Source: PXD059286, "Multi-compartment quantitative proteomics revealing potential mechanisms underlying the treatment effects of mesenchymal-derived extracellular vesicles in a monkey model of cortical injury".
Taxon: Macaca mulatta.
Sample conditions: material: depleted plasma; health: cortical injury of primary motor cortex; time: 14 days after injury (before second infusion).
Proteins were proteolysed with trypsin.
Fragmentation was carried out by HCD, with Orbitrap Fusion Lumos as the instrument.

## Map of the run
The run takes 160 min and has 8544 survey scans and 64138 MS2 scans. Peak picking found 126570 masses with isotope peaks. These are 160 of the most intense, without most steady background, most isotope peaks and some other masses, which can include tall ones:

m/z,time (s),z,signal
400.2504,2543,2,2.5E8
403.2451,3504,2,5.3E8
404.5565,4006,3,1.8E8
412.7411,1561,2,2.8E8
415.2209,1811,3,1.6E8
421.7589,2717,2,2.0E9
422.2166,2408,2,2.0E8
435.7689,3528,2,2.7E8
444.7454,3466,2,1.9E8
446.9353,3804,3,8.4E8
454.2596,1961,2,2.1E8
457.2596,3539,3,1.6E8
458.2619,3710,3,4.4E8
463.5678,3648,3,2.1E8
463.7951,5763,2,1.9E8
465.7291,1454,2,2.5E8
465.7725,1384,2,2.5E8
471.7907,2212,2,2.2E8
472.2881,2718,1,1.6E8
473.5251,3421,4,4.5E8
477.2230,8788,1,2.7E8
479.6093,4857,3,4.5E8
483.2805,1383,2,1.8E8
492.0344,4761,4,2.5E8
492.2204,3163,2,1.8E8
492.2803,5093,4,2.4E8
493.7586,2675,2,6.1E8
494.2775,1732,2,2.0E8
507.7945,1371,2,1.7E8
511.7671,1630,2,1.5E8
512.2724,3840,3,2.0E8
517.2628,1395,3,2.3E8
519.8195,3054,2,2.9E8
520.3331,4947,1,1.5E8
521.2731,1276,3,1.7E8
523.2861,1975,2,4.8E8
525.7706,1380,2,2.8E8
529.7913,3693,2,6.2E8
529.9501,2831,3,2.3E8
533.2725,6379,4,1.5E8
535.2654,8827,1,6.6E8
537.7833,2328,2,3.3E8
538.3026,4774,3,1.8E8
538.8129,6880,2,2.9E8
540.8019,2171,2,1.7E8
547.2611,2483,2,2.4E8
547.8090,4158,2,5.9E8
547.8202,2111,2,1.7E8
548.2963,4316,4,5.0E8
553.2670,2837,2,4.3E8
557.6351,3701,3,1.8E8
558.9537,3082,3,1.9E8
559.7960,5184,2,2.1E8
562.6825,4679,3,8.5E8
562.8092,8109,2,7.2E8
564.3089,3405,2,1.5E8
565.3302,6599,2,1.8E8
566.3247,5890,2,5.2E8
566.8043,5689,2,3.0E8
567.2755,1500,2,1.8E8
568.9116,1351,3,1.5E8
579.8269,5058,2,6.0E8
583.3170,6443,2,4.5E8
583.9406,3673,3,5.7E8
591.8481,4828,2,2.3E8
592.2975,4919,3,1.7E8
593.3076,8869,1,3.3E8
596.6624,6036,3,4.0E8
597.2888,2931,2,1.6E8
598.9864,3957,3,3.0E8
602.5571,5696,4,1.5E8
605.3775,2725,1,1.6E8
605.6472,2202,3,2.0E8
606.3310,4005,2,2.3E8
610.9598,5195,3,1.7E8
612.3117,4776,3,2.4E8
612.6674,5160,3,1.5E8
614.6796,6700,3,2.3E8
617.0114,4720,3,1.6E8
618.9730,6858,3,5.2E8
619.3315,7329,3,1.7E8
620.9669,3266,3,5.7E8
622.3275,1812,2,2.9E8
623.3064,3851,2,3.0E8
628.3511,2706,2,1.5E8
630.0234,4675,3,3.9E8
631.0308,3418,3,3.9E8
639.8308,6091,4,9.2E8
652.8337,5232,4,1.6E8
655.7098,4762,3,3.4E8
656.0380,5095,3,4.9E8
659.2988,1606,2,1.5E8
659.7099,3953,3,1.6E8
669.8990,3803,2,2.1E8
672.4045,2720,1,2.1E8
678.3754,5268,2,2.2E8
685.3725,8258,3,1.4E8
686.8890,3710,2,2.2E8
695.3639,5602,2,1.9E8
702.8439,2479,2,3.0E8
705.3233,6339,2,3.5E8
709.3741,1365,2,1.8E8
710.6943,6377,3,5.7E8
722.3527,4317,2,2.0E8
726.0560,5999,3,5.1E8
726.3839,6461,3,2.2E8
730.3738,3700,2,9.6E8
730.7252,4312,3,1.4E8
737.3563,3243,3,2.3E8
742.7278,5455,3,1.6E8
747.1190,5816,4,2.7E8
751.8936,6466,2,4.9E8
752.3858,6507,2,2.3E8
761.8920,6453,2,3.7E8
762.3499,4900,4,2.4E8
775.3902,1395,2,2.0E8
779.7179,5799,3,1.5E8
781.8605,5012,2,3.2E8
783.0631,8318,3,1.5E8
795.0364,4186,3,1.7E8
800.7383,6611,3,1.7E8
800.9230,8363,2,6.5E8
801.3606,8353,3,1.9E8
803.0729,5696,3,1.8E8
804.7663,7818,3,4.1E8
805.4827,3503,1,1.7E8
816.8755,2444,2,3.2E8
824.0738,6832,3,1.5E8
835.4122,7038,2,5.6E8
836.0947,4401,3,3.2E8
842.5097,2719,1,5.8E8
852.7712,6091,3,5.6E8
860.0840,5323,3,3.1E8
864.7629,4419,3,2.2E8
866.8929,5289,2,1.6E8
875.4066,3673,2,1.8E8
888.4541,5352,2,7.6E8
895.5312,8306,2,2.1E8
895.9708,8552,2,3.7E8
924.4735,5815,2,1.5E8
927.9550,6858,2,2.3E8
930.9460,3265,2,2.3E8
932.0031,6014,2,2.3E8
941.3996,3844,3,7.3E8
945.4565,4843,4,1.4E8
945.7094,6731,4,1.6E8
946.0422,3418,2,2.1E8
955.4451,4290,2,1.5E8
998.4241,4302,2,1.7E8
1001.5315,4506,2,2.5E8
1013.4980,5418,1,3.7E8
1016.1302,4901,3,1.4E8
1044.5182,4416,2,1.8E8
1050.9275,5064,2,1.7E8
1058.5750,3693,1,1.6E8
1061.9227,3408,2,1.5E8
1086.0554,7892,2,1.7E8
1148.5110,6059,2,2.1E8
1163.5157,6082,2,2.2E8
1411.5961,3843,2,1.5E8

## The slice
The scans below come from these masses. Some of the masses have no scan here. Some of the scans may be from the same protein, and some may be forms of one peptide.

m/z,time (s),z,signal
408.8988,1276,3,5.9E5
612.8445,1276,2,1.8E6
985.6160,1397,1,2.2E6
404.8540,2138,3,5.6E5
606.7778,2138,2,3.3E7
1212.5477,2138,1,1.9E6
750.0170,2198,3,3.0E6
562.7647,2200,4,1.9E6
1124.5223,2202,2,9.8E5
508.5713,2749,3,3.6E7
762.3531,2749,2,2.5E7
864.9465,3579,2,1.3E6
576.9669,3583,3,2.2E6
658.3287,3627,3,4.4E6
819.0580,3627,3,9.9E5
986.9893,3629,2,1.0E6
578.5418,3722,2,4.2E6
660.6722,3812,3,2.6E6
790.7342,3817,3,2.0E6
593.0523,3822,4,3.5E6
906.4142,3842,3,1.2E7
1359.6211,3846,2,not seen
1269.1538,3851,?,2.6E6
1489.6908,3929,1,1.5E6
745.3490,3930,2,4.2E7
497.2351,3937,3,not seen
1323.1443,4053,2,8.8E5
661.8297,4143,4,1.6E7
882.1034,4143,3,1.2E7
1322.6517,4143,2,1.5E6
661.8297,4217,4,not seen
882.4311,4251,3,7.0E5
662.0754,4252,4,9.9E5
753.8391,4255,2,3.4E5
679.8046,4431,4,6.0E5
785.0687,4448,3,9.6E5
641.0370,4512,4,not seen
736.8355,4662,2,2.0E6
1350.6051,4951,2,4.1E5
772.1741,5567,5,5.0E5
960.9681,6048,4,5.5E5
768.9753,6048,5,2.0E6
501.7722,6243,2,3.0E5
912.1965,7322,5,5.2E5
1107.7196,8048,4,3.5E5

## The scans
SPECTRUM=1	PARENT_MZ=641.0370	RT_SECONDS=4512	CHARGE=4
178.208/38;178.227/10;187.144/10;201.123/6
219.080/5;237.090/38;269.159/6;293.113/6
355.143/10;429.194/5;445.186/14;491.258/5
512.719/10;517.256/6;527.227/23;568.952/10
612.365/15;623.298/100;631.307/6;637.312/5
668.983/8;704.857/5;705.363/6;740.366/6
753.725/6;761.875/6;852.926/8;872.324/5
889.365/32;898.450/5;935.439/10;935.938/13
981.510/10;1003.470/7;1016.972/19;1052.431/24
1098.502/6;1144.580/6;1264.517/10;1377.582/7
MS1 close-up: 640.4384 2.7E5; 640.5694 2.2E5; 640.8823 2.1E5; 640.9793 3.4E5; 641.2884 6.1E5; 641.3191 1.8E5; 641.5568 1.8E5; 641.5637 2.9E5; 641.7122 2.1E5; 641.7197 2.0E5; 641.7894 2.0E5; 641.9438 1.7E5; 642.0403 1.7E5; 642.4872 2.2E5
Proposed peptide: C[Carbamidomethyl]SLRPC[Carbamidomethyl]DYPDIKHGGLYYESM - 0.90
From: Complement factor H (CFH, H9H3P6)
Fragment assignments:
y(2)-H2O	219.08
y(2)	237.09
b(7) 2+	445.19
b(4)	517.26
b(7)	889.37
b(16) 2+	935.44
b(16) 2+ M+1	935.94
b(17) 2+	1016.97
b(8)	1052.43
b(18) 2+	1098.50
b(10)	1264.52
b(11)	1377.58

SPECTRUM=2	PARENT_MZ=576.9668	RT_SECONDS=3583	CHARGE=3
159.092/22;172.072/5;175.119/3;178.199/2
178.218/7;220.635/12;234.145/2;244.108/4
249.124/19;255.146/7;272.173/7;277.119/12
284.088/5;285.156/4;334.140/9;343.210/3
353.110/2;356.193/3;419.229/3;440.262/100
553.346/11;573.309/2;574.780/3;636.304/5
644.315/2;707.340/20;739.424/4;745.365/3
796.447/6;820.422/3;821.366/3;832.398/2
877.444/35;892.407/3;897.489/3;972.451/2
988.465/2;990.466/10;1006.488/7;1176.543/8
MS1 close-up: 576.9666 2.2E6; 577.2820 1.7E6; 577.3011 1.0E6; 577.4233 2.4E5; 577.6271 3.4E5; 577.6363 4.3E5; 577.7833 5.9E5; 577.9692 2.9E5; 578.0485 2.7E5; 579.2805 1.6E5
Proposed peptide: GNIAKC[Carbamidomethyl]TSTGWIPAPR - 0.99
From: Complement factor H (CFH, H9H3P6)
Fragment assignments:
imm. W	159.09
b(2)	172.07
y(1)	175.12
y(4) 2+	220.64
GW internal	244.11
y(2)-NH3	255.15
y(2)	272.17
b(3)	285.16
y(3)	343.21
b(4)	356.19
y(4)	440.26
y(5)	553.35
b(6)	644.32
y(6)	739.42
b(7)	745.37
y(7)	796.45
b(8)	832.40
y(8)	897.49
b(10)-H2O	972.45
b(10)	990.47
b(11)	1176.54

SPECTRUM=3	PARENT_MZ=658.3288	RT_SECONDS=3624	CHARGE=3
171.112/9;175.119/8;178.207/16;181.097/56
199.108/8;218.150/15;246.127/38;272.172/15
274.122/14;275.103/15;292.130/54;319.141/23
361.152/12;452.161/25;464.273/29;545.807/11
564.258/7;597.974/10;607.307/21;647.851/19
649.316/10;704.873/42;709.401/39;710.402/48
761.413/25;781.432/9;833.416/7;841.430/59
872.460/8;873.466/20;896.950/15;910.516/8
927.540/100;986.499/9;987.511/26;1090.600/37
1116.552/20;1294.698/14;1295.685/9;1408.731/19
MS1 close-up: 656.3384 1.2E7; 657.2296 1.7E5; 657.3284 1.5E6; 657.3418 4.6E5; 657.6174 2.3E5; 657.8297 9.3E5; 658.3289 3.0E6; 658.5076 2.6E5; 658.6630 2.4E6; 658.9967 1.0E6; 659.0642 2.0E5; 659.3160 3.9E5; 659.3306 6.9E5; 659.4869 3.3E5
Proposed peptide: YQC[Carbamidomethyl]INGFYPATRGNIAK - 0.90
From: Complement factor H (CFH, H9H3P6)
Fragment assignments:
y(2)	218.15
b(2)-H2O	274.12
b(2)-NH3	275.10
b(2)	292.13
NGF internal	319.14
b(3)	452.16
y(9) 2+	464.27
y(10) 2+	545.81
y(12) 2+	647.85
y(13) 2+	704.87
y(14) 2+	761.41
y(15) 2+	841.43
y(16)-NH3 2+	896.95
y(9)-NH3	910.52
y(9)	927.54
y(10)	1090.60
y(12)	1294.70
y(13)	1408.73

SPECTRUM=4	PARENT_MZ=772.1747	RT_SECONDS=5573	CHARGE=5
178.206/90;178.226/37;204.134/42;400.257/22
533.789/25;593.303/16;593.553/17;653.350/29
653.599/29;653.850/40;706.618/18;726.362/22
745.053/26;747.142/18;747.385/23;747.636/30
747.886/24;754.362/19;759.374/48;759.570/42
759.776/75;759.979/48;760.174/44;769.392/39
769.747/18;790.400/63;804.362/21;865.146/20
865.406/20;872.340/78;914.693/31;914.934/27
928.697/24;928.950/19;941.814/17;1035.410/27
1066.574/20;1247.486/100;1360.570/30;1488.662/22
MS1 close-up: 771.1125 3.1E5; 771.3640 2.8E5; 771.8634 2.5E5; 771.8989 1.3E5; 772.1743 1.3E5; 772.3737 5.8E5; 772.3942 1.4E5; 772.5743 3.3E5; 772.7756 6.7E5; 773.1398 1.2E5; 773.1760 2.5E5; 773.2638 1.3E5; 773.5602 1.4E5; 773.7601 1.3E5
Proposed peptide: C[Pyro-carbamidomethyl]SLRPC[Carbamidomethyl]DYPDIKHGGLYYESM[Oxidation]RRPYFPVPVGK - 0.30
From: Complement factor H (CFH, H9H3P6), if the peptide is right
Fragment assignments:
y(2)	204.13
y(4)	400.26
parent-CH4SO 5+	759.37
parent-CH4SO 5+ M+1	759.57
parent-CH4SO 5+ M+2	759.78
parent-CH4SO 5+ M+3	759.98
y(20) 3+	790.40
b(13)-H2O 2+	804.36
b(7)	872.34
b(8)	1035.41
b(10)	1247.49
b(11)	1360.57
b(12)	1488.66

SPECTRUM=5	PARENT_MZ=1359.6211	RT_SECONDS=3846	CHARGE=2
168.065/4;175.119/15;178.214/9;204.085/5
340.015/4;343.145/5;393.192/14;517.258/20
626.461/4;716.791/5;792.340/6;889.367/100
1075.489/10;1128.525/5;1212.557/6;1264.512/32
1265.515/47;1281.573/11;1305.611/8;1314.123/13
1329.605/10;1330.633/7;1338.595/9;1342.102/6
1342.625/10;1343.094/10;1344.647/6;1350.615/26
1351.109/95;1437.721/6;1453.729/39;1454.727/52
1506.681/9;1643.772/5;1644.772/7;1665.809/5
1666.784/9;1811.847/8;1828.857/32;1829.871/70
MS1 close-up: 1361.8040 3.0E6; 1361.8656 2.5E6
Proposed peptide: C[Carbamidomethyl]SLRPC[Carbamidomethyl]DYPDIKHGGLYYESMR via the M+1 peak - 0.90
From: Complement factor H (CFH, H9H3P6)
Fragment assignments:
y(1)	175.12
b(3)-H2O	343.15
y(3)	393.19
b(4)	517.26
b(7)	889.37
y(9)	1075.49
y(10)	1212.56
b(10)	1264.51
b(10) M+1	1265.52
parent-NH3 2+	1350.62
parent-NH3 2+ M+1	1351.11
y(12)	1453.73
y(12) M+1	1454.73
y(14)	1665.81
y(15)-NH3	1811.85
y(15)	1828.86
y(15) M+1	1829.87

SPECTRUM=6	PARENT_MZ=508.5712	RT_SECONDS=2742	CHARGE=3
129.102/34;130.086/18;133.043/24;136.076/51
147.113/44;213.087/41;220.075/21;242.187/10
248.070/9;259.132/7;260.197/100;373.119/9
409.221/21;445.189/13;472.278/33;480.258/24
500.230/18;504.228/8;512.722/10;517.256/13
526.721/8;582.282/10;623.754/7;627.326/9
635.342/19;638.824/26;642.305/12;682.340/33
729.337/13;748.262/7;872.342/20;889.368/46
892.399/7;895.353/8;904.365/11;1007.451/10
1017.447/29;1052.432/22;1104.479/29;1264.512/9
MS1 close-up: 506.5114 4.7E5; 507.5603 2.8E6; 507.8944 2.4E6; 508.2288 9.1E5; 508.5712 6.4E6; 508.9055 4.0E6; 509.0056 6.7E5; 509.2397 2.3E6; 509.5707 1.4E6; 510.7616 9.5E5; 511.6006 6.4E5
Relative to scan 1, the neutral mass is about 1037.43 Da lighter. Shared peaks include that scan's b(4), b(7), b(7) 2+, b(8) and b(10).
Proposed peptide: C[Carbamidomethyl]SLRPC[Carbamidomethyl]DYPDIK - 0.99
From: Complement factor H (CFH, H9H3P6)
Fragment assignments:
y(1)-H2O	129.10
y(1)-NH3	130.09
a(1)	133.04
imm. Y	136.08
y(1)	147.11
PD internal	213.09
a(2)	220.08
y(2)-H2O	242.19
b(2)	248.07
b(4) 2+	259.13
y(2)	260.20
PC[Carbamidomethyl]D internal	373.12
b(7) 2+	445.19
y(4)	472.28
b(4)-NH3	500.23
y(8) 2+	504.23
b(4)	517.26
b(8) 2+	526.72
y(9) 2+	582.28
b(10)-H2O 2+	623.75
y(5)	635.34
y(10) 2+	638.82
y(11) 2+	682.34
PC[Carbamidomethyl]DYPD internal	748.26
b(7)-NH3	872.34
b(7)	889.37
y(8)	1007.45
b(8)	1052.43
b(10)	1264.51

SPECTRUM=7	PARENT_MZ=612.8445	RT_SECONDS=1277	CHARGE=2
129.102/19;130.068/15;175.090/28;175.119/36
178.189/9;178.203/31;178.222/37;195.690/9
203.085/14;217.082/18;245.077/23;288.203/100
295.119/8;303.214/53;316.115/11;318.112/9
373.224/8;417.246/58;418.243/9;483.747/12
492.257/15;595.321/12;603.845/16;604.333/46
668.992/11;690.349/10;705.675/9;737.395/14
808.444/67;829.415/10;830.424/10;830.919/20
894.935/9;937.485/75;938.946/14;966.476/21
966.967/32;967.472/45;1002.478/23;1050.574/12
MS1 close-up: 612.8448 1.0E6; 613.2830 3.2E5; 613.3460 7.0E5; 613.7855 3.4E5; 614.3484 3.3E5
Proposed peptide: IKHRTGDEIR - 0.98
From: Complement factor H (CFH, H9H3P6)
Fragment assignments:
y(1)	175.12
DE-CO internal	217.08
DE internal	245.08
y(2)	288.20
y(3)	417.25
y(8)-NH3 2+	483.75
y(8) 2+	492.26
parent-H2O 2+	603.85
parent-NH3 2+	604.33
y(6)	690.35
b(7)	808.44
y(7)-NH3	829.42
y(7)-NH3 M+1	830.42
b(8)	937.49
y(8)-NH3	966.48
b(9)	1050.57

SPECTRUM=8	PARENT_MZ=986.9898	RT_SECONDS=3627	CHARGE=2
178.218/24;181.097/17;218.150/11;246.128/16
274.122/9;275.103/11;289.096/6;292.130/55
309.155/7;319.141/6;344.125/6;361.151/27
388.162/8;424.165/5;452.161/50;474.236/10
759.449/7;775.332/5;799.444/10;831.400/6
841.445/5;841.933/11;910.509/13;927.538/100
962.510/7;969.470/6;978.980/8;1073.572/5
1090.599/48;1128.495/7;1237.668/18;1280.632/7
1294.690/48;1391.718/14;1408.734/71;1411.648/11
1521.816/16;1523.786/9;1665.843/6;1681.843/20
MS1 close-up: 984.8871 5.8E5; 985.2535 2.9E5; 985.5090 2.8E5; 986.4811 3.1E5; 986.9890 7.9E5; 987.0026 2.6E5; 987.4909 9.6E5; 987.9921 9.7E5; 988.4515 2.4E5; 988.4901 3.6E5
Same neutral mass as scan 3, in a different charge state and at about the same time. Recurring here: scan 3's b(2), b(3), y(2), y(9), y(10), y(12) and y(13).
Proposed peptide: YQC[Carbamidomethyl]INGFYPATRGNIAK - 0.99
From: Complement factor H (CFH, H9H3P6)
Fragment assignments:
y(2)	218.15
b(2)-H2O	274.12
b(2)-NH3	275.10
QC[Carbamidomethyl] internal	289.10
b(2)	292.13
NGF internal	319.14
C[Carbamidomethyl]IN internal	388.16
a(3)	424.17
b(3)	452.16
y(7)	759.45
y(9)-NH3	910.51
y(9)	927.54
y(10)-NH3	1073.57
y(10)	1090.60
y(11)	1237.67
y(12)	1294.69
y(13)-NH3	1391.72
y(13)	1408.73
y(14)	1521.82
y(15)	1681.84

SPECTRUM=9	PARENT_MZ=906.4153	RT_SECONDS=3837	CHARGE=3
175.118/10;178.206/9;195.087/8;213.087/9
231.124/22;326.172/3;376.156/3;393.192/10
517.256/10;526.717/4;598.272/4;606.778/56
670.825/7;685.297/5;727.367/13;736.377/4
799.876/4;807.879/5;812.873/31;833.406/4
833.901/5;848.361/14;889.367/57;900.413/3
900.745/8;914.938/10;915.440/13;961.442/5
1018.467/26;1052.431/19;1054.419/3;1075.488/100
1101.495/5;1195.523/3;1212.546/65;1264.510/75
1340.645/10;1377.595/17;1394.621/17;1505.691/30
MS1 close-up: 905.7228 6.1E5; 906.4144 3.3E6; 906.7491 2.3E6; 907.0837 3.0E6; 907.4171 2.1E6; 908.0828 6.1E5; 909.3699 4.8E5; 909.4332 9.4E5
Compared with scan 1, the neutral mass is about 156.11 Da heavier. The peaks in common include scan 1's b(4), b(7), b(8), b(10) and b(11). Moved by the same mass: scan 1's y(2) to 393.19 (y(3) here).
Proposed peptide: C[Carbamidomethyl]SLRPC[Carbamidomethyl]DYPDIKHGGLYYESMR - 0.99
From: Complement factor H (CFH, H9H3P6)
Fragment assignments:
y(1)	175.12
HG internal	195.09
PD internal	213.09
PDI internal	326.17
y(3)	393.19
b(4)	517.26
b(8) 2+	526.72
y(10) 2+	606.78
y(11) 2+	670.83
y(5)	685.30
y(12) 2+	727.37
b(13)-H2O 2+	812.87
y(14) 2+	833.41
y(14) 2+ M+1	833.90
y(6)	848.36
b(7)	889.37
parent-H2O 3+	900.41
parent-NH3 3+	900.75
y(15) 2+	914.94
y(15) 2+ M+1	915.44
y(7)	961.44
y(8)	1018.47
b(8)	1052.43
y(9)	1075.49
y(10)-NH3	1195.52
y(10)	1212.55
b(10)	1264.51
y(11)	1340.65
b(11)	1377.60
b(12)	1505.69

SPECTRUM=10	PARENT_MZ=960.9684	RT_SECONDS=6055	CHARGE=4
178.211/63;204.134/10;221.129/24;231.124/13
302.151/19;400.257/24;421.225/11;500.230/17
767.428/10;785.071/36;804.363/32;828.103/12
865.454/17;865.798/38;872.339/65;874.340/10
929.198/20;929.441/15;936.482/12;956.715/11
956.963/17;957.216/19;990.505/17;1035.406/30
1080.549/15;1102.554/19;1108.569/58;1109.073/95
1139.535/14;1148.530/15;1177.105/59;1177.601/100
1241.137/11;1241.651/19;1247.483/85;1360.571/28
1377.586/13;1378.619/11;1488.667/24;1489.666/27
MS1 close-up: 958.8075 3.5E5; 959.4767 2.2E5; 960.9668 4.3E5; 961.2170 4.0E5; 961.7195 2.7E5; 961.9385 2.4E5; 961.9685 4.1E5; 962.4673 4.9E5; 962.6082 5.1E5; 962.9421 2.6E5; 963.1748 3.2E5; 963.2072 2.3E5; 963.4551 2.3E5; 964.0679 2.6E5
Proposed peptide: C[Pyro-carbamidomethyl]SLRPC[Carbamidomethyl]DYPDIKHGGLYYESMRRPYFPVPVGK - 0.35
From: Complement factor H (CFH, H9H3P6), if the peptide is right
Fragment assignments:
y(2)	204.13
y(4)	400.26
b(4)	500.23
y(13) 2+	767.43
y(20) 3+	785.07
b(13)-H2O 2+	804.36
y(22) 3+	865.45
b(7)	872.34
parent-NH3 4+	956.72
parent-NH3 4+ M+1	956.96
parent-NH3 4+ M+2	957.22
y(25) 3+	990.51
b(8)	1035.41
y(19) 2+	1108.57
y(19) 2+ M+1	1109.07
y(20) 2+	1177.11
y(20) 2+ M+1	1177.60
y(21) 2+	1241.14
b(10)	1247.48
b(11)	1360.57
b(12)	1488.67
b(12) M+1	1489.67

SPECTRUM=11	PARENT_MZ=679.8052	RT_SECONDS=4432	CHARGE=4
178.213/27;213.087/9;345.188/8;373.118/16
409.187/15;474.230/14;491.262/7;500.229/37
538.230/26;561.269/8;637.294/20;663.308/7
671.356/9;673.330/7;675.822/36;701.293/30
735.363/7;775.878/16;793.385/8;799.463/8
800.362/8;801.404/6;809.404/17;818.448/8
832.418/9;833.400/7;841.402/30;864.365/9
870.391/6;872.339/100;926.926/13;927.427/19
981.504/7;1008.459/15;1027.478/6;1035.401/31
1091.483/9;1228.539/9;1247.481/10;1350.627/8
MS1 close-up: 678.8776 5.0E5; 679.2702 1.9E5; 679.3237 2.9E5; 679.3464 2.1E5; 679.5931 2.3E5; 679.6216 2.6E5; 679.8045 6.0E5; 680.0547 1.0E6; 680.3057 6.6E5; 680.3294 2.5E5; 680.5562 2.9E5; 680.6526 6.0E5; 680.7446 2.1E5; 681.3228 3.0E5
Proposed peptide: C[Pyro-carbamidomethyl]SLRPC[Carbamidomethyl]DYPDIKHGGLYYESM[Oxidation]R - 0.70
From: Complement factor H (CFH, H9H3P6), if the peptide is right
Fragment assignments:
PD internal	213.09
y(3)-CH4SO	345.19
PC[Carbamidomethyl]D internal	373.12
y(3)	409.19
y(4)-CH4SO	474.23
b(4)	500.23
y(4)	538.23
y(14) 3+	561.27
y(5)-CH4SO	637.29
y(5)	701.29
y(12) 2+	735.36
y(6)-CH4SO	800.36
y(14)-CH4SO 2+	809.40
y(14) 2+	841.40
b(15) 2+	870.39
b(7)	872.34
b(16) 2+	926.93
b(16) 2+ M+1	927.43
b(17) 2+	1008.46
y(9)-CH4SO	1027.48
b(8)	1035.40
y(9)	1091.48
y(10)	1228.54
b(10)	1247.48

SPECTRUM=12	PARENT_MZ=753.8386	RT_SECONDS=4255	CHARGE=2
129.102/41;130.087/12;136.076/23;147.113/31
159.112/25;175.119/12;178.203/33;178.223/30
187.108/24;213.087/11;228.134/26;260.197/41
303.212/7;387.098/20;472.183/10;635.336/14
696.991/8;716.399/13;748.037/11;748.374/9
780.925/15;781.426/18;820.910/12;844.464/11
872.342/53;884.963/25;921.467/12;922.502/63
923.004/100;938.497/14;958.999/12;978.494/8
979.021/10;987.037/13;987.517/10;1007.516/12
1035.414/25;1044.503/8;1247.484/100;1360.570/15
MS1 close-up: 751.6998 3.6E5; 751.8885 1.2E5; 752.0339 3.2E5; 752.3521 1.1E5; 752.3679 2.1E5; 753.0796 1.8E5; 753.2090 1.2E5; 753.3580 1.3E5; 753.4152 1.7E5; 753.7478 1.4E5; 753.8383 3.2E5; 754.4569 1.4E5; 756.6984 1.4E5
Proposed peptide: C[Pyro-carbamidomethyl]SLRPC[Carbamidomethyl]DYPDIK - 0.35
From: Complement factor H (CFH, H9H3P6), if the peptide is right
Fragment assignments:
y(1)-H2O	129.10
y(1)-NH3	130.09
imm. Y	136.08
y(1)	147.11
y(2)	260.20
y(5)	635.34
b(7)	872.34
b(8)	1035.41
b(10)	1247.48
b(11)	1360.57

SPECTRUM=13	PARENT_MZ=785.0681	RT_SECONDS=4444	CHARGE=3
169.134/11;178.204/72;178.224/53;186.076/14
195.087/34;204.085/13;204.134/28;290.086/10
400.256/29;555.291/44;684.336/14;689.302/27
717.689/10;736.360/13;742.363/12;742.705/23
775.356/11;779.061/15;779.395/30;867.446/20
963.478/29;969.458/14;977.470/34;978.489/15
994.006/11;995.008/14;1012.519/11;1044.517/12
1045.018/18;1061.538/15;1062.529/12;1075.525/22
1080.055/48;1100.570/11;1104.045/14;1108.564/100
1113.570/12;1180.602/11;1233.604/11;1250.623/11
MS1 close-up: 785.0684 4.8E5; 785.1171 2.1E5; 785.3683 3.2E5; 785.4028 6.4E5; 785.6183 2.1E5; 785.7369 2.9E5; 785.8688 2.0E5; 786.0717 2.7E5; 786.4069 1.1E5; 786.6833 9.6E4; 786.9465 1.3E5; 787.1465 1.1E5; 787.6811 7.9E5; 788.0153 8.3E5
Proposed peptide: HGGLYYESMRRPYFPVPVGK - 0.90
From: Complement factor H (CFH, H9H3P6)
Fragment assignments:
b(2)	195.09
y(2)	204.13
y(4)	400.26
parent-H2O 3+	779.06
parent-NH3 3+	779.40
b(16) 2+	977.47
y(16) 2+	995.01
b(18) 2+	1075.53
y(18) 2+	1080.06
b(19) 2+	1104.05
y(19) 2+	1108.56

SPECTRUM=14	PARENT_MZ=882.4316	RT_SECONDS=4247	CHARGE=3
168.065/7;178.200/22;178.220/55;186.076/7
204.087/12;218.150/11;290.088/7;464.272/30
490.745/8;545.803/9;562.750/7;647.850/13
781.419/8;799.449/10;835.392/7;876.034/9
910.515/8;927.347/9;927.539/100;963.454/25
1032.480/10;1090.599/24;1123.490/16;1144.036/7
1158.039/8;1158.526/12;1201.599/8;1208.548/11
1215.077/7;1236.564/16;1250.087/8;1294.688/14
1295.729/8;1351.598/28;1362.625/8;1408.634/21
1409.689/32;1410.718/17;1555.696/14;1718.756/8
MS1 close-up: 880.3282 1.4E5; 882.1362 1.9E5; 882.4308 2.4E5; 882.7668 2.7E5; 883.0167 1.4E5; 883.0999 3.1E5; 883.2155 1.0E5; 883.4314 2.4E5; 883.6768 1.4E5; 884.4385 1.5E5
Against scan 8, this peptide measures about 672.31 Da heavier. Recurring here: that scan's y(2), y(9), y(10) and y(12).
Proposed peptide: TGDEIRYQC[Carbamidomethyl]IN[Deamidated]GFYPATRGNIAK - 0.99
From: Complement factor H (CFH, H9H3P6)
Fragment assignments:
y(2)	218.15
y(9) 2+	464.27
y(10) 2+	545.80
y(12) 2+	647.85
b(7)	835.39
y(9)-NH3	910.52
y(9)	927.54
b(8)	963.45
y(10)	1090.60
b(9)	1123.49
b(20) 2+	1158.04
b(10)	1236.56
b(22) 2+	1250.09
y(12)	1294.69
b(11)	1351.60
b(12)	1408.63
b(13)	1555.70
b(14)	1718.76

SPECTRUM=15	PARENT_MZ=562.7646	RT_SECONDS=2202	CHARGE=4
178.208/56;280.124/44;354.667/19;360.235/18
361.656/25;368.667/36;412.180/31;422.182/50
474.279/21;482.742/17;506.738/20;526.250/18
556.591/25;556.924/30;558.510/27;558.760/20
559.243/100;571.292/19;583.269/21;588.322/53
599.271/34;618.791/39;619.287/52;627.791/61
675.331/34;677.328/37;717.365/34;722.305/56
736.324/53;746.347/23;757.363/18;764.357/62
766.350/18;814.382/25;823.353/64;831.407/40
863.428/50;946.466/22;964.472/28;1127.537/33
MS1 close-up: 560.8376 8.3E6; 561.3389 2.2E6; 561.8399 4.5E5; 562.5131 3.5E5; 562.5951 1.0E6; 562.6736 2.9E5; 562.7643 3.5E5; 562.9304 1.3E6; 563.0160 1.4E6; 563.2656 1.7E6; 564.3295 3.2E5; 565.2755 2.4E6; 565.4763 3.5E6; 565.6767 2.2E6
Proposed peptide: KC[Carbamidomethyl]YFHYLANGYNENNGRK - 0.99
From: Complement factor H (CFH, H9H3P6)
Fragment assignments:
y(3)	360.24
b(5) 2+	368.67
y(4)	474.28
b(7) 2+	506.74
y(9) 2+	526.25
parent-NH3 4+	558.51
parent-NH3 4+ M+1	558.76
y(5)-NH3	571.29
y(10) 2+	583.27
y(5)	588.32
b(4)	599.27
y(11) 2+	618.79
y(11) 2+ M+1	619.29
b(10) 2+	627.79
y(12) 2+	675.33
y(6)	717.37
b(5)	736.32
b(12) 2+	766.35
y(7)-NH3	814.38
y(7)	831.41
Likely co-fragmented peptide: YRLEDSVTYHC[Carbamidomethyl]SR, charge 3, m/z 562.60; its peaks: y(3) 422.18, y(4) 559.24, b(5) 677.33, y(5) 722.31, b(6) 764.36, y(6) 823.35, b(7) 863.43, b(8) 964.47, b(9) 1127.54

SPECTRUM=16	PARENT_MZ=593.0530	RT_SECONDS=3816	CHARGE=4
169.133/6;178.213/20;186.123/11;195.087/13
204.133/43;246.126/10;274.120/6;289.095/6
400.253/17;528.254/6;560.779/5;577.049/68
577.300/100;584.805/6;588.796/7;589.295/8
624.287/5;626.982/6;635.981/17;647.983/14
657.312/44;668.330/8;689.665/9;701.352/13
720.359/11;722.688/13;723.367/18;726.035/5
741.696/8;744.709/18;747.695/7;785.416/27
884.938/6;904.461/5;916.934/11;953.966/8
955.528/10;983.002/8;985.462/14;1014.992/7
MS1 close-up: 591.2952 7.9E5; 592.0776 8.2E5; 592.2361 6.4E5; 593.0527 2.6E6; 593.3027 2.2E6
Relative to scan 13, this peptide measures about 16.00 Da heavier. The peaks in common include that scan's b(2), y(2) and y(4). Shifted by that mass, divided by the ion's charge: scan 13's b(16) 2+ to 985.46.
Proposed peptide: HGGLYYESM[Oxidation]RRPYFPVPVGK - 0.90
From: Complement factor H (CFH, H9H3P6)
Fragment assignments:
y(2)-H2O	186.12
b(2)	195.09
y(2)	204.13
y(4)	400.25
b(5)	528.25
parent-CH4SO 4+	577.05
parent-CH4SO 4+ M+1	577.30
parent-NH3 4+	588.80
b(15) 3+	624.29
b(16) 3+	657.31
b(17) 3+	689.67
b(18) 3+	722.69
b(19) 3+	741.70
y(19) 3+	744.71
b(16) 2+	985.46

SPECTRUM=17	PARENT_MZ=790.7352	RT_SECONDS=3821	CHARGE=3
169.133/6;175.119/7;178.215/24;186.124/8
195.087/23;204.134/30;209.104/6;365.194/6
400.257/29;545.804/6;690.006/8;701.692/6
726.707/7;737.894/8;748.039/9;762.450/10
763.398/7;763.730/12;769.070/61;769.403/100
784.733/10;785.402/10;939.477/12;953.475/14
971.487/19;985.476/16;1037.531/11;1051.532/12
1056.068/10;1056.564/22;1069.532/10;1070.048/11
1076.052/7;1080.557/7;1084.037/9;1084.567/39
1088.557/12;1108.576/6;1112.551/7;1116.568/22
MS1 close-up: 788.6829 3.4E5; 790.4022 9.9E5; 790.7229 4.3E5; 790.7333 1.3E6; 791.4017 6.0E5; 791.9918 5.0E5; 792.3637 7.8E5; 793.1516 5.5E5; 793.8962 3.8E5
Proposed peptide: HGGLYYESM[Oxidation]RRPYFPVPVGK via the M+1 peak - 0.75; or HGGLYYESMRRP[Oxidation]YFPVPVGK via the M+1 peak - 0.05; or HGGLYYESMRRPYFP[Oxidation]VPVGK via the M+1 peak - 0.05
From: Complement factor H (CFH, H9H3P6)
Fragment assignments for the first candidate:
y(2)-H2O	186.12
b(2)	195.09
y(2)	204.13
b(4)	365.19
y(4)	400.26
parent-CH4SO 3+	769.07
parent-CH4SO 3+ M+1	769.40
parent-NH3 3+	784.73
b(16) 2+	985.48
y(19)-CH4SO 2+	1084.57
y(19) 2+	1116.57

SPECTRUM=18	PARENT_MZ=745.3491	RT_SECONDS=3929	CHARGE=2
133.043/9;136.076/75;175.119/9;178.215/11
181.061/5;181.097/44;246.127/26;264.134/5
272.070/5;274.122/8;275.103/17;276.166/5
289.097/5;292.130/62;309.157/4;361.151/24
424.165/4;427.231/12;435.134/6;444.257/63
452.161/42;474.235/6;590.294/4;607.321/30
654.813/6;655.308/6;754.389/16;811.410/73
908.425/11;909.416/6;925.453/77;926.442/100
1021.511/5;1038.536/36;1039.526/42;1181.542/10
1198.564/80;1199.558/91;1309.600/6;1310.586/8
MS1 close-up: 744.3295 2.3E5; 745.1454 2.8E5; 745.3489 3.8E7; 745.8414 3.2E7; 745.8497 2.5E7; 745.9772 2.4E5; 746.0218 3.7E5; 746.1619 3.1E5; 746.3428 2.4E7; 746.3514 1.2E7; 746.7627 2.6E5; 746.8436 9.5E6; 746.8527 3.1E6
Compared with scan 3, the neutral mass is about 483.28 Da lighter. Recurring here: scan 3's b(2) and b(3). Shifted by that mass: that scan's y(9) to 444.26 (y(4) here), y(10) to 607.32 (y(5) here), y(12) to 811.41 (y(7) here), y(13) to 925.45 (y(8) here).
Proposed peptide: YQC[Carbamidomethyl]INGFYPATR - 0.99
From: Complement factor H (CFH, H9H3P6)
Fragment assignments:
imm. C(cam)	133.04
imm. Y	136.08
y(1)	175.12
a(2)	264.13
b(2)-H2O	274.12
b(2)-NH3	275.10
y(2)	276.17
QC[Carbamidomethyl] internal	289.10
b(2)	292.13
a(3)	424.17
y(4)-NH3	427.23
b(3)-NH3	435.13
y(4)	444.26
b(3)	452.16
y(5)-NH3	590.29
y(5)	607.32
y(11)-H2O 2+	654.81
y(11)-NH3 2+	655.31
y(6)	754.39
y(7)	811.41
y(8)-NH3	908.43
y(8)	925.45
y(9)-NH3	1021.51
y(9)	1038.54
y(10)-NH3	1181.54
y(10)	1198.56
y(10) M+1	1199.56
y(11)-NH3	1309.60

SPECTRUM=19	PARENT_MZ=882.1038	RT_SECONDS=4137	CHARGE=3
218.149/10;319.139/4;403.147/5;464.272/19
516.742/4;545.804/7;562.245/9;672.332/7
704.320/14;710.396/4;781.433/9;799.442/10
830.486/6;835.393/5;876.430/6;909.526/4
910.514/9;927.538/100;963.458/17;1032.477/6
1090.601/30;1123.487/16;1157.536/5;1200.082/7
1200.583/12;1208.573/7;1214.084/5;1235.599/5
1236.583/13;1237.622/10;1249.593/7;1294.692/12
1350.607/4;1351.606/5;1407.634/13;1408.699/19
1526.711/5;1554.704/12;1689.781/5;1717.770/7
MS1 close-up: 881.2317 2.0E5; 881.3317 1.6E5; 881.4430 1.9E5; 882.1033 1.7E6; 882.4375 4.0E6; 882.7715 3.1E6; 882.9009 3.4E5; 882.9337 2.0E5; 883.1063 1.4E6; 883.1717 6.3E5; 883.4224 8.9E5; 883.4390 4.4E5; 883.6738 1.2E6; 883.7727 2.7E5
Compared with scan 14, the neutral mass is about 0.98 Da lighter. The peaks in common include that scan's b(8), b(9), y(2), y(9), y(9) 2+, y(10), y(10) 2+ and y(12). Moved by the same mass, divided by the ion's charge: scan 14's b(11) to 1350.61, b(12) to 1407.63, b(13) to 1554.70, b(14) to 1717.77, b(20) 2+ to 1157.54.
Proposed peptide: TGDEIRYQC[Carbamidomethyl]INGFYPATRGNIAK - 0.99
From: Complement factor H (CFH, H9H3P6)
Fragment assignments:
y(2)	218.15
NGF internal	319.14
b(4)	403.15
y(9) 2+	464.27
y(10) 2+	545.80
b(9) 2+	562.25
b(6)	672.33
b(12) 2+	704.32
y(8)	830.49
b(7)	835.39
parent-NH3 3+	876.43
y(9)-H2O	909.53
y(9)-NH3	910.51
y(9)	927.54
b(8)	963.46
y(10)	1090.60
b(9)	1123.49
b(20) 2+	1157.54
b(21) 2+	1214.08
b(22) 2+	1249.59
y(12)	1294.69
b(11)	1350.61
b(11) M+1	1351.61
b(12)	1407.63
a(13)	1526.71
b(13)	1554.70
a(14)	1689.78
b(14)	1717.77

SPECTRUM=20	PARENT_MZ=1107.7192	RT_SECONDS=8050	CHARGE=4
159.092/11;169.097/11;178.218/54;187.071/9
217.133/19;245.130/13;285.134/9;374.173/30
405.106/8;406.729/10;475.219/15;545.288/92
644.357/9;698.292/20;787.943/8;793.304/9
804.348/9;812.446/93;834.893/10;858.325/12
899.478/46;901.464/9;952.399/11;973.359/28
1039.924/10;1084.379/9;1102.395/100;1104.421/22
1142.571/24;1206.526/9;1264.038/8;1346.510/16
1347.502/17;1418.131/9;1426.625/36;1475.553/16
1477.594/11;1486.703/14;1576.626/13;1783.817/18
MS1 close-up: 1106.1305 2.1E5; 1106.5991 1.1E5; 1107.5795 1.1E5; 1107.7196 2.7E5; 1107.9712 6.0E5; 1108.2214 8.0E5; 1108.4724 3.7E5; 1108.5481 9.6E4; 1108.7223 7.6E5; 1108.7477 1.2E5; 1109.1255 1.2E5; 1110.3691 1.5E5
Proposed peptide: HFSYYC[Carbamidomethyl]DEPFETPSGSYWDYIHC[Carbamidomethyl]TQDGWSPAVPC[Carbamidomethyl]LR - 0.90
From: Complement factor H (CFH, H9H3P6)
Fragment assignments:
imm. W	159.09
PA internal	169.10
PF-CO internal	217.13
PF internal	245.13
b(2)	285.13
EPF internal	374.17
C[Carbamidomethyl]DE internal	405.11
y(7) 2+	406.73
PFET internal	475.22
y(4)	545.29
y(5)	644.36
b(5)	698.29
y(7)	812.45
b(6)	858.33
y(8)	899.48
b(7)	973.36
b(8)-H2O	1084.38
b(8)	1102.40
y(10)	1142.57
b(10)	1346.51
b(10) M+1	1347.50
y(24)-NH3 2+	1418.13
y(24) 2+	1426.63
b(11)	1475.55
y(13)	1486.70
b(12)	1576.63
y(15)	1783.82

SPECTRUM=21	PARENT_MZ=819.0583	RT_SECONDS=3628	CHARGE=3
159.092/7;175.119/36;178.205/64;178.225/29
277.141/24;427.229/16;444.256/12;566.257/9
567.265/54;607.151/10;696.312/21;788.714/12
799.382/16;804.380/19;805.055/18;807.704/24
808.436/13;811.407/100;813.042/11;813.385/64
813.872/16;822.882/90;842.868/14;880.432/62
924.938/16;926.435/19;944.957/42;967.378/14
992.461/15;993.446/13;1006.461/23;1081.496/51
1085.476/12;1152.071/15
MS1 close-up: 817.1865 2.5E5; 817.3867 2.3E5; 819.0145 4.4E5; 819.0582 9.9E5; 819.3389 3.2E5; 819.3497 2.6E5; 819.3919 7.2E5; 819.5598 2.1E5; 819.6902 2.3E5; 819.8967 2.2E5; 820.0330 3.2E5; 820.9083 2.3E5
Compared with scan 18, this peptide measures about 965.47 Da heavier. Shared peaks include scan 18's y(1), y(4) and y(7).
Proposed peptide: HRTGDEIRYQC[Carbamidomethyl]IN[Deamidated]GFYPATR - 0.90
From: Complement factor H (CFH, H9H3P6)
Fragment assignments:
y(1)	175.12
b(2)-NH3	277.14
y(4)-NH3	427.23
y(4)	444.26
b(5)	567.27
b(6)	696.31
y(7)	811.41
parent-H2O 3+	813.04
parent-NH3 3+	813.39
b(13)-H2O 2+	813.87
b(13) 2+	822.88
b(14)-NH3 2+	842.87
y(14) 2+	880.43
b(15) 2+	924.94
y(8)	926.44
y(15) 2+	944.96
b(16) 2+	1006.46
y(18) 2+	1081.50

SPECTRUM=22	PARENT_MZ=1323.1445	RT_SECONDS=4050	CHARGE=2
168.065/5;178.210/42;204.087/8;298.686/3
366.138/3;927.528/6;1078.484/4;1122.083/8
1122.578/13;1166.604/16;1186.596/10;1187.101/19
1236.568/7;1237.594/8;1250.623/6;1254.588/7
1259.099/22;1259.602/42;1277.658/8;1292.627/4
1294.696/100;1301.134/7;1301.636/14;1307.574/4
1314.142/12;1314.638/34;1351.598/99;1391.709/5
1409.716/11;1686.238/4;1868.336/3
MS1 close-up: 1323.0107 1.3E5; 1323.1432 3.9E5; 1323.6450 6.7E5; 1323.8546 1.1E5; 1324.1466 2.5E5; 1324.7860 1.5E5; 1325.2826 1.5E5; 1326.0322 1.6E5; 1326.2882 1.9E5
The same neutral mass as scan 14, in a different charge state, but 3 min earlier. Shared peaks include scan 14's b(10), b(11), y(9) and y(12).
Proposed peptide: TGDEIRYQC[Carbamidomethyl]IN[Deamidated]GFYPATRGNIAK - 0.60
From: Complement factor H (CFH, H9H3P6), if the peptide is right
Fragment assignments:
y(9)	927.53
y(19) 2+	1122.08
y(19) 2+ M+1	1122.58
y(20) 2+	1186.60
y(20) 2+ M+1	1187.10
b(10)	1236.57
y(12)-NH3	1277.66
y(12)	1294.70
parent-H2O 2+	1314.14
parent-NH3 2+	1314.64
b(11)	1351.60
y(13)-H2O	1391.71
y(13)	1409.72

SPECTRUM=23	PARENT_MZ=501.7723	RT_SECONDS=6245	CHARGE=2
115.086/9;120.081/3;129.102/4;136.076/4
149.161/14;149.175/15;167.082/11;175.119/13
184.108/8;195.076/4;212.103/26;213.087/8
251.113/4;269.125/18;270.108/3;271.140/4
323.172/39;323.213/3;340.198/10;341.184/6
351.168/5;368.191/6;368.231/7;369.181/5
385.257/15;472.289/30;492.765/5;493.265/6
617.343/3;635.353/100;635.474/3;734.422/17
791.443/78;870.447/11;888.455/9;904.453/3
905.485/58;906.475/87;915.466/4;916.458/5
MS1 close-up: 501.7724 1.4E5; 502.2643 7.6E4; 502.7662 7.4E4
Proposed peptide: PNGVYSPLR - 0.99
From: Complement factor H (CFH, H9H3P6)
Fragment assignments:
imm. Y	136.08
y(1)	175.12
a(2)	184.11
b(2)-NH3	195.08
b(2)	212.10
b(3)-H2O	251.11
b(3)	269.13
NGV internal	271.14
a(4)	340.20
b(4)-NH3	351.17
b(4)	368.19
y(3)-NH3	368.23
y(3)	385.26
y(4)	472.29
parent-H2O 2+	492.77
parent-NH3 2+	493.27
y(5)-H2O	617.34
y(5)	635.35
y(6)	734.42
y(7)	791.44
y(8)-NH3	888.46
y(8)	905.49

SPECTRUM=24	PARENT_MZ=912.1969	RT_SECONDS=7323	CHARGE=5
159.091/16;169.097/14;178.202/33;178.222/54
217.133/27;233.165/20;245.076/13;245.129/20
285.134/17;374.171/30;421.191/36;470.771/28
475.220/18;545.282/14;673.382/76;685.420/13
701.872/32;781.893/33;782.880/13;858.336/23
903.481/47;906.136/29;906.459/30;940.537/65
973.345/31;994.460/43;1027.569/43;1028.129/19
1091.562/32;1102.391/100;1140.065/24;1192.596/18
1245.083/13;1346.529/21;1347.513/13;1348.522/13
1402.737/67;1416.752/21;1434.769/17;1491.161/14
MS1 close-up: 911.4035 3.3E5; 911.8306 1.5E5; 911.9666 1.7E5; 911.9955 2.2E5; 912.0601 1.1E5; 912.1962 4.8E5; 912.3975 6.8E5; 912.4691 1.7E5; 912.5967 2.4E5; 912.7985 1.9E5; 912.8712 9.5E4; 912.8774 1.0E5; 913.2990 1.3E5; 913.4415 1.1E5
Proposed peptide: HFSYYC[Carbamidomethyl]DEPFETPSGSYWDYIHC[Carbamidomethyl]TQDGWSPAVPC[Carbamidomethyl]LRK via the M+1 peak - 0.90
From: Complement factor H (CFH, H9H3P6)
Fragment assignments:
imm. W	159.09
b(2)	285.13
EPF internal	374.17
y(8) 2+	470.77
PFET internal	475.22
y(5)	673.38
b(6)	858.34
y(8)	940.54
b(7)	973.35
y(9)	1027.57
b(8)	1102.39
y(20) 2+	1245.08
b(10)	1346.53

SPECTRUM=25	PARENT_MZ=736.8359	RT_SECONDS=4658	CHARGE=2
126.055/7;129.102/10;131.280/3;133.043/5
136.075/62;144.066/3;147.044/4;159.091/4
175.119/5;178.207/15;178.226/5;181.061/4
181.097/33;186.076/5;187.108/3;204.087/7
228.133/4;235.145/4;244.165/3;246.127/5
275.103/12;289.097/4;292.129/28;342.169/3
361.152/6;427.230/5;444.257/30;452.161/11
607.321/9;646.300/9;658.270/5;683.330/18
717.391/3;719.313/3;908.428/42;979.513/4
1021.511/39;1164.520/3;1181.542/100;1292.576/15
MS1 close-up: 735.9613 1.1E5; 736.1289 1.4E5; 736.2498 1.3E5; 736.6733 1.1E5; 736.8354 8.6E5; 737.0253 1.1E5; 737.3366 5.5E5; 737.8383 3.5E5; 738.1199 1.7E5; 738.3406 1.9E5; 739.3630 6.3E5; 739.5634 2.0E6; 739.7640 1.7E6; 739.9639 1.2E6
Compared with scan 18, this peptide measures about 17.03 Da lighter. The peaks in common include scan 18's b(2), b(3), y(1), y(4) and y(5). Moved by the same mass: that scan's y(8) to 908.43, y(9) to 1021.51, y(10) to 1181.54.
Proposed peptide: YQC[Carbamidomethyl]IN[Ammonia-loss]GFYPATR - 0.70
From: Complement factor H (CFH, H9H3P6), if the peptide is right
Fragment assignments:
imm. C(cam)	133.04
imm. Y	136.08
y(1)	175.12
b(2)-NH3	275.10
QC[Carbamidomethyl] internal	289.10
b(2)	292.13
y(4)-NH3	427.23
y(4)	444.26
b(3)	452.16
y(5)	607.32
y(11)-H2O 2+	646.30
y(8)	908.43
y(9)	1021.51
y(10)-NH3	1164.52
y(10)	1181.54
y(11)-NH3	1292.58

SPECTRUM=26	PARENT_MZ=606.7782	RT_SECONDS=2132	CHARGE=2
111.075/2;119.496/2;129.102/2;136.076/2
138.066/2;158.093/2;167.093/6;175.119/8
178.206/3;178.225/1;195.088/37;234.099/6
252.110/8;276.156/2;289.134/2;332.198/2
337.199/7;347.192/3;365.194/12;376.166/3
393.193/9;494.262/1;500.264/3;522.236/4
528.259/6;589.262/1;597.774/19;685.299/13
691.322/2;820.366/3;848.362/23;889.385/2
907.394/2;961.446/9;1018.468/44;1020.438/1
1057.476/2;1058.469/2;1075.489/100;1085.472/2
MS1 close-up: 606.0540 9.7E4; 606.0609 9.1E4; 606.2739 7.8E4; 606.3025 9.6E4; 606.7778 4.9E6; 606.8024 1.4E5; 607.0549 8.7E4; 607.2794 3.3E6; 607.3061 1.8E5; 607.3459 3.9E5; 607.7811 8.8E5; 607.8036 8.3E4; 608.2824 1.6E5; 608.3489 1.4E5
Relative to scan 9, the neutral mass is about 1504.68 Da lighter. Shared peaks include that scan's y(1), y(3), y(5), y(6), y(7), y(8) and y(9).
Proposed peptide: HGGLYYESMR - 0.99
From: Complement factor H (CFH, H9H3P6)
Fragment assignments:
imm. Y	136.08
y(1)-NH3	158.09
a(2)	167.09
y(1)	175.12
b(2)	195.09
b(3)-H2O	234.10
b(3)	252.11
y(2)-NH3	289.13
a(4)	337.20
b(4)	365.19
y(3)-NH3	376.17
y(3)	393.19
a(5)	500.26
y(4)	522.24
b(5)	528.26
parent-H2O 2+	597.77
y(5)	685.30
b(6)	691.32
b(7)	820.37
y(6)	848.36
b(8)-H2O	889.39
b(8)	907.39
y(7)	961.45
y(8)	1018.47
y(9)-H2O	1057.48
y(9)-NH3	1058.47
y(9)	1075.49

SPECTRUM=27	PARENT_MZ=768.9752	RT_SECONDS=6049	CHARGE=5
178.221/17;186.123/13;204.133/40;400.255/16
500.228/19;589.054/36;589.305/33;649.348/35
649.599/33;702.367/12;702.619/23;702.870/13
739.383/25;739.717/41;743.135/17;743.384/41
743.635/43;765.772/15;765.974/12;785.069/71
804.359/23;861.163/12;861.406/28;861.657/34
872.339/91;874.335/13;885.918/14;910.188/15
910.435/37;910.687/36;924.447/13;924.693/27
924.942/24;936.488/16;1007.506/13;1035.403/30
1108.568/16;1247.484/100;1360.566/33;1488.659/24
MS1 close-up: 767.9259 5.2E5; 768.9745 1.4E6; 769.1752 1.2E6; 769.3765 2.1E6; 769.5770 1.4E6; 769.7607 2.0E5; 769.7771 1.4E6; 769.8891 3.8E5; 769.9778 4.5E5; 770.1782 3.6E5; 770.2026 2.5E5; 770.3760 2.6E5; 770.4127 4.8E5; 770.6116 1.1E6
Proposed peptide: C[Pyro-carbamidomethyl]SLRPC[Carbamidomethyl]DYPDIKHGGLYYESMRRPYFPVPVGK - 0.35
From: Complement factor H (CFH, H9H3P6), if the peptide is right
Fragment assignments:
y(2)-H2O	186.12
y(2)	204.13
y(4)	400.26
b(4)	500.23
y(19) 3+	739.38
y(19) 3+ M+1	739.72
y(20) 3+	785.07
b(13)-H2O 2+	804.36
b(7)	872.34
b(8)	1035.40
y(19) 2+	1108.57
b(10)	1247.48
b(11)	1360.57
b(12)	1488.66

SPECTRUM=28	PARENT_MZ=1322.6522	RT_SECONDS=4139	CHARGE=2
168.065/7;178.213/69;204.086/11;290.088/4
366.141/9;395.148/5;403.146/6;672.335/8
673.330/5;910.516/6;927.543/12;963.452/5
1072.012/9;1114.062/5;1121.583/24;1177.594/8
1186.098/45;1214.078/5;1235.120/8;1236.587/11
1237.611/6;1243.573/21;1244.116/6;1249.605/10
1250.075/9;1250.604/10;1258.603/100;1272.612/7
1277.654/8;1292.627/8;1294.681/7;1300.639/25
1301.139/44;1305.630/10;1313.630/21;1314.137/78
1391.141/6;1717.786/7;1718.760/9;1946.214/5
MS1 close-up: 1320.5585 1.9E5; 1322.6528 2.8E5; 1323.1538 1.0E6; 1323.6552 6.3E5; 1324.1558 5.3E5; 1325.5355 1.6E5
Same neutral mass as scan 19, at another charge and at about the same time. The peaks in common include that scan's b(4), b(6), b(8), b(14), b(21) 2+, b(22) 2+, y(9) and y(12).
Proposed peptide: TGDEIRYQC[Carbamidomethyl]INGFYPATRGNIAK - 0.90
From: Complement factor H (CFH, H9H3P6)
Fragment assignments:
b(4)	403.15
b(6)	672.34
y(9)-NH3	910.52
y(9)	927.54
b(8)	963.45
b(18) 2+	1072.01
y(19) 2+	1121.58
y(20)-NH3 2+	1177.59
y(20) 2+	1186.10
b(21) 2+	1214.08
y(21)-NH3 2+	1235.12
b(10)	1236.59
b(22) 2+	1249.61
y(12)-NH3	1277.65
y(12)	1294.68
parent-H2O 2+	1313.63
parent-NH3 2+	1314.14
b(14)	1717.79

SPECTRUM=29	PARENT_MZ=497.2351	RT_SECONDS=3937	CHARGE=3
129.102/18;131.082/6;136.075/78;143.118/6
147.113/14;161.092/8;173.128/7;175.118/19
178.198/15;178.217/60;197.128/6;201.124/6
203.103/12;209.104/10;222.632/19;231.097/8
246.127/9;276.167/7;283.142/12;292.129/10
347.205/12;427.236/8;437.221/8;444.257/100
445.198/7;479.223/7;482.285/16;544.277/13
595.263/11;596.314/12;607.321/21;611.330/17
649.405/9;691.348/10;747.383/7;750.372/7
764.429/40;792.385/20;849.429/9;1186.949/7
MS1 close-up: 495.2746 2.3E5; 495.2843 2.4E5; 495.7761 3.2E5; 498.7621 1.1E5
Same neutral mass as scan 18, at another charge and at about the same time. Recurring here: that scan's b(2), y(1), y(2), y(4) and y(5).
Proposed peptide: YQC[Carbamidomethyl]INGFYPATR - 0.99
From: Complement factor H (CFH, H9H3P6)
Fragment assignments:
imm. Y	136.08
y(1)	175.12
y(4) 2+	222.63
y(2)	276.17
b(2)	292.13
y(3)	347.21
y(4)	444.26
y(5)	607.32

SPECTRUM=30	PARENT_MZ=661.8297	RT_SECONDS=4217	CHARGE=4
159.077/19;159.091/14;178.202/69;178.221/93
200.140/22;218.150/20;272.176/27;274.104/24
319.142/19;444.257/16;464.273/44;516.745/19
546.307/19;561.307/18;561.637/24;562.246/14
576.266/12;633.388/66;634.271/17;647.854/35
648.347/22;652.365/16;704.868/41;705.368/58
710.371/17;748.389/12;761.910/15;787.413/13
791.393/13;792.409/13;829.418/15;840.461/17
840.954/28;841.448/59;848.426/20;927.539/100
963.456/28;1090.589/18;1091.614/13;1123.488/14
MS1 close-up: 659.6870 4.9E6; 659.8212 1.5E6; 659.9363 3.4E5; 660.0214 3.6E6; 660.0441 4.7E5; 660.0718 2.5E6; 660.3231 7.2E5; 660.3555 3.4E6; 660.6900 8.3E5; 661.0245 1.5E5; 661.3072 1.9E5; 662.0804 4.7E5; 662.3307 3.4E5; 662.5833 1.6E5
The same neutral mass as scan 19, in a different charge state. The peaks in common include scan 19's b(8), b(9), b(9) 2+, y(2), y(9), y(9) 2+ and y(10).
Proposed peptide: TGDEIRYQC[Carbamidomethyl]INGFYPATRGNIAK - 0.99
From: Complement factor H (CFH, H9H3P6)
Fragment assignments:
b(2)	159.08
y(2)-H2O	200.14
y(2)	218.15
b(3)	274.10
NGF internal	319.14
y(9) 2+	464.27
b(9) 2+	562.25
y(12) 2+	647.85
y(13) 2+	704.87
y(13) 2+ M+1	705.37
y(18) 3+	710.37
y(21) 3+	829.42
y(22) 3+	848.43
y(9)	927.54
b(8)	963.46
y(10)	1090.59
b(9)	1123.49

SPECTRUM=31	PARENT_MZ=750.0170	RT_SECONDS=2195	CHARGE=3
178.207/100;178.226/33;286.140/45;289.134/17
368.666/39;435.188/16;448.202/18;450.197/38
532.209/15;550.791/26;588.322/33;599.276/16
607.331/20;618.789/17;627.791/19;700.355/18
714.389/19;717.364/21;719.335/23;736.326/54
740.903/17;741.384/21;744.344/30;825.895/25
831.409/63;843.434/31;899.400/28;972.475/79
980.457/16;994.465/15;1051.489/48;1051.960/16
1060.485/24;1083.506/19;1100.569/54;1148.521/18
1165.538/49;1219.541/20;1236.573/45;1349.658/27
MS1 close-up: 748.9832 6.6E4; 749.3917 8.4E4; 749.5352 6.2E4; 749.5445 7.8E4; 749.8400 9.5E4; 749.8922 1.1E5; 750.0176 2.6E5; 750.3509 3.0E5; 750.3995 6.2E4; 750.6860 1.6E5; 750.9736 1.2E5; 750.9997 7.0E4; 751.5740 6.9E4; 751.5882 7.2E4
The same neutral mass as scan 15, in a different charge state and at about the same time. Recurring here: scan 15's b(5), b(5) 2+, b(10) 2+, y(5), y(6), y(7) and y(11) 2+.
Proposed peptide: KC[Carbamidomethyl]YFHYLANGYNENNGRK - 0.99
From: Complement factor H (CFH, H9H3P6)
Fragment assignments:
b(2)	289.13
b(5) 2+	368.67
YFH internal	448.20
b(6) 2+	450.20
y(5)	588.32
y(11) 2+	618.79
b(10) 2+	627.79
y(6)	717.36
b(5)	736.33
parent-NH3 3+	744.34
y(7)	831.41
b(6)	899.40
y(16) 2+	980.46
y(8)	994.47
y(9)	1051.49
y(17)-NH3 2+	1051.96
y(17) 2+	1060.49
b(8)	1083.51
y(10)-NH3	1148.52
y(10)	1165.54
y(11)-NH3	1219.54
y(11)	1236.57
y(12)	1349.66

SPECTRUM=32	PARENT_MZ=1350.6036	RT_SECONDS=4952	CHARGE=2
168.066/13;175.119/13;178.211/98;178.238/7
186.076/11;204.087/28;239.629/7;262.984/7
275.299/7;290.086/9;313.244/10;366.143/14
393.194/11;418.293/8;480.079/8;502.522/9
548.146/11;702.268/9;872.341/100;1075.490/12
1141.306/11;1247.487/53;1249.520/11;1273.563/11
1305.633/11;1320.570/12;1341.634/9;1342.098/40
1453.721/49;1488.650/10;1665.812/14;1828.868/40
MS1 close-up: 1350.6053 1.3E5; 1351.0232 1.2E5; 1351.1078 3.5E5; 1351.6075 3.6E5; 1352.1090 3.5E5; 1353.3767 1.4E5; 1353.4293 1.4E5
Proposed peptide: C[Pyro-carbamidomethyl]SLRPC[Carbamidomethyl]DYPDIKHGGLYYESMR - 0.35
From: Complement factor H (CFH, H9H3P6), if the peptide is right
Fragment assignments:
y(1)	175.12
y(3)	393.19
b(7)	872.34
y(9)	1075.49
b(10)	1247.49
parent-NH3 2+	1342.10
y(12)	1453.72
b(12)	1488.65
y(14)	1665.81
y(15)	1828.87

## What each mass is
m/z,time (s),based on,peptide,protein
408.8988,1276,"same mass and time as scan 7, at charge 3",IKHRTGDEIR,CFH
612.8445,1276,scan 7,IKHRTGDEIR,CFH
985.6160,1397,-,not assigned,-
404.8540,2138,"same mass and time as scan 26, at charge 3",HGGLYYESMR,CFH
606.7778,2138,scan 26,HGGLYYESMR,CFH
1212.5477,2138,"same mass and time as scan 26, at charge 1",HGGLYYESMR,CFH
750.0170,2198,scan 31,KC[Carbamidomethyl]YFHYLANGYNENNGRK,CFH
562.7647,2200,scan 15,KC[Carbamidomethyl]YFHYLANGYNENNGRK,CFH
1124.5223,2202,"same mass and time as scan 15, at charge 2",KC[Carbamidomethyl]YFHYLANGYNENNGRK,CFH
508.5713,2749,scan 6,C[Carbamidomethyl]SLRPC[Carbamidomethyl]DYPDIK,CFH
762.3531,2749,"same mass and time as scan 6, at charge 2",C[Carbamidomethyl]SLRPC[Carbamidomethyl]DYPDIK,CFH
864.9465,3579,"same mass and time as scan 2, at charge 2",GNIAKC[Carbamidomethyl]TSTGWIPAPR,CFH
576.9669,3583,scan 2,GNIAKC[Carbamidomethyl]TSTGWIPAPR,CFH
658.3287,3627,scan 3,YQC[Carbamidomethyl]INGFYPATRGNIAK,CFH
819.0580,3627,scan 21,HRTGDEIRYQC[Carbamidomethyl]IN[Deamidated]GFYPATR,CFH
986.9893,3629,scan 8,YQC[Carbamidomethyl]INGFYPATRGNIAK,CFH
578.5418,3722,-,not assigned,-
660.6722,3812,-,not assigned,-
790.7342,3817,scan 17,HGGLYYESM[Oxidation]RRPYFPVPVGK via the M+1 peak (site uncertain),CFH
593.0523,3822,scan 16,HGGLYYESM[Oxidation]RRPYFPVPVGK,CFH
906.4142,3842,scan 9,C[Carbamidomethyl]SLRPC[Carbamidomethyl]DYPDIKHGGLYYESMR,CFH
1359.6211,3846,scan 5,C[Carbamidomethyl]SLRPC[Carbamidomethyl]DYPDIKHGGLYYESMR via the M+1 peak,CFH
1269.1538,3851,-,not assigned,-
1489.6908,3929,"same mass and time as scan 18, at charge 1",YQC[Carbamidomethyl]INGFYPATR,CFH
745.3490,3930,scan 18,YQC[Carbamidomethyl]INGFYPATR,CFH
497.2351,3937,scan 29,YQC[Carbamidomethyl]INGFYPATR,CFH
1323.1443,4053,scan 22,TGDEIRYQC[Carbamidomethyl]IN[Deamidated]GFYPATRGNIAK (uncertain),"CFH, if the peptide is right"
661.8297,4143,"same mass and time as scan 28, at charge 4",TGDEIRYQC[Carbamidomethyl]INGFYPATRGNIAK,CFH
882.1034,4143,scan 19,TGDEIRYQC[Carbamidomethyl]INGFYPATRGNIAK,CFH
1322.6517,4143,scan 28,TGDEIRYQC[Carbamidomethyl]INGFYPATRGNIAK,CFH
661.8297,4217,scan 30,TGDEIRYQC[Carbamidomethyl]INGFYPATRGNIAK,CFH
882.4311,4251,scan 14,TGDEIRYQC[Carbamidomethyl]IN[Deamidated]GFYPATRGNIAK,CFH
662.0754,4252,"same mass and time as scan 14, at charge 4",TGDEIRYQC[Carbamidomethyl]IN[Deamidated]GFYPATRGNIAK,CFH
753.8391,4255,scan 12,C[Pyro-carbamidomethyl]SLRPC[Carbamidomethyl]DYPDIK (only a guess),"CFH, if the peptide is right"
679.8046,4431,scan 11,C[Pyro-carbamidomethyl]SLRPC[Carbamidomethyl]DYPDIKHGGLYYESM[Oxidation]R (uncertain),"CFH, if the peptide is right"
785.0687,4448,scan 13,HGGLYYESMRRPYFPVPVGK,CFH
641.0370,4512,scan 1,C[Carbamidomethyl]SLRPC[Carbamidomethyl]DYPDIKHGGLYYESM,CFH
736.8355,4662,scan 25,YQC[Carbamidomethyl]IN[Ammonia-loss]GFYPATR (uncertain),"CFH, if the peptide is right"
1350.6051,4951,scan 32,C[Pyro-carbamidomethyl]SLRPC[Carbamidomethyl]DYPDIKHGGLYYESMR (only a guess),"CFH, if the peptide is right"
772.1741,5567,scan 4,C[Pyro-carbamidomethyl]SLRPC[Carbamidomethyl]DYPDIKHGGLYYESM[Oxidation]RRPYFPVPVGK (only a guess),"CFH, if the peptide is right"
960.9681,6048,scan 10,C[Pyro-carbamidomethyl]SLRPC[Carbamidomethyl]DYPDIKHGGLYYESMRRPYFPVPVGK (only a guess),"CFH, if the peptide is right"
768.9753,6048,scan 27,C[Pyro-carbamidomethyl]SLRPC[Carbamidomethyl]DYPDIKHGGLYYESMRRPYFPVPVGK (only a guess),"CFH, if the peptide is right"
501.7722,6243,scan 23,PNGVYSPLR,CFH
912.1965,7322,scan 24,HFSYYC[Carbamidomethyl]DEPFETPSGSYWDYIHC[Carbamidomethyl]TQDGWSPAVPC[Carbamidomethyl]LRK via the M+1 peak,CFH
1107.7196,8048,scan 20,HFSYYC[Carbamidomethyl]DEPFETPSGSYWDYIHC[Carbamidomethyl]TQDGWSPAVPC[Carbamidomethyl]LR,CFH

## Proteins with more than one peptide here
- Scans 1, 2, 3, 5, 6, 7, 8, 9, 13, 14, 15, 16, 17, 18, 19, 20, 21, 23, 24, 26, 28, 29, 30 and 31: 15 peptides of Complement factor H (CFH, H9H3P6). These scans cover residues 273-405 of its 1235 residues. Scans 4, 10, 11, 12, 22, 25, 27 and 32 may belong here too.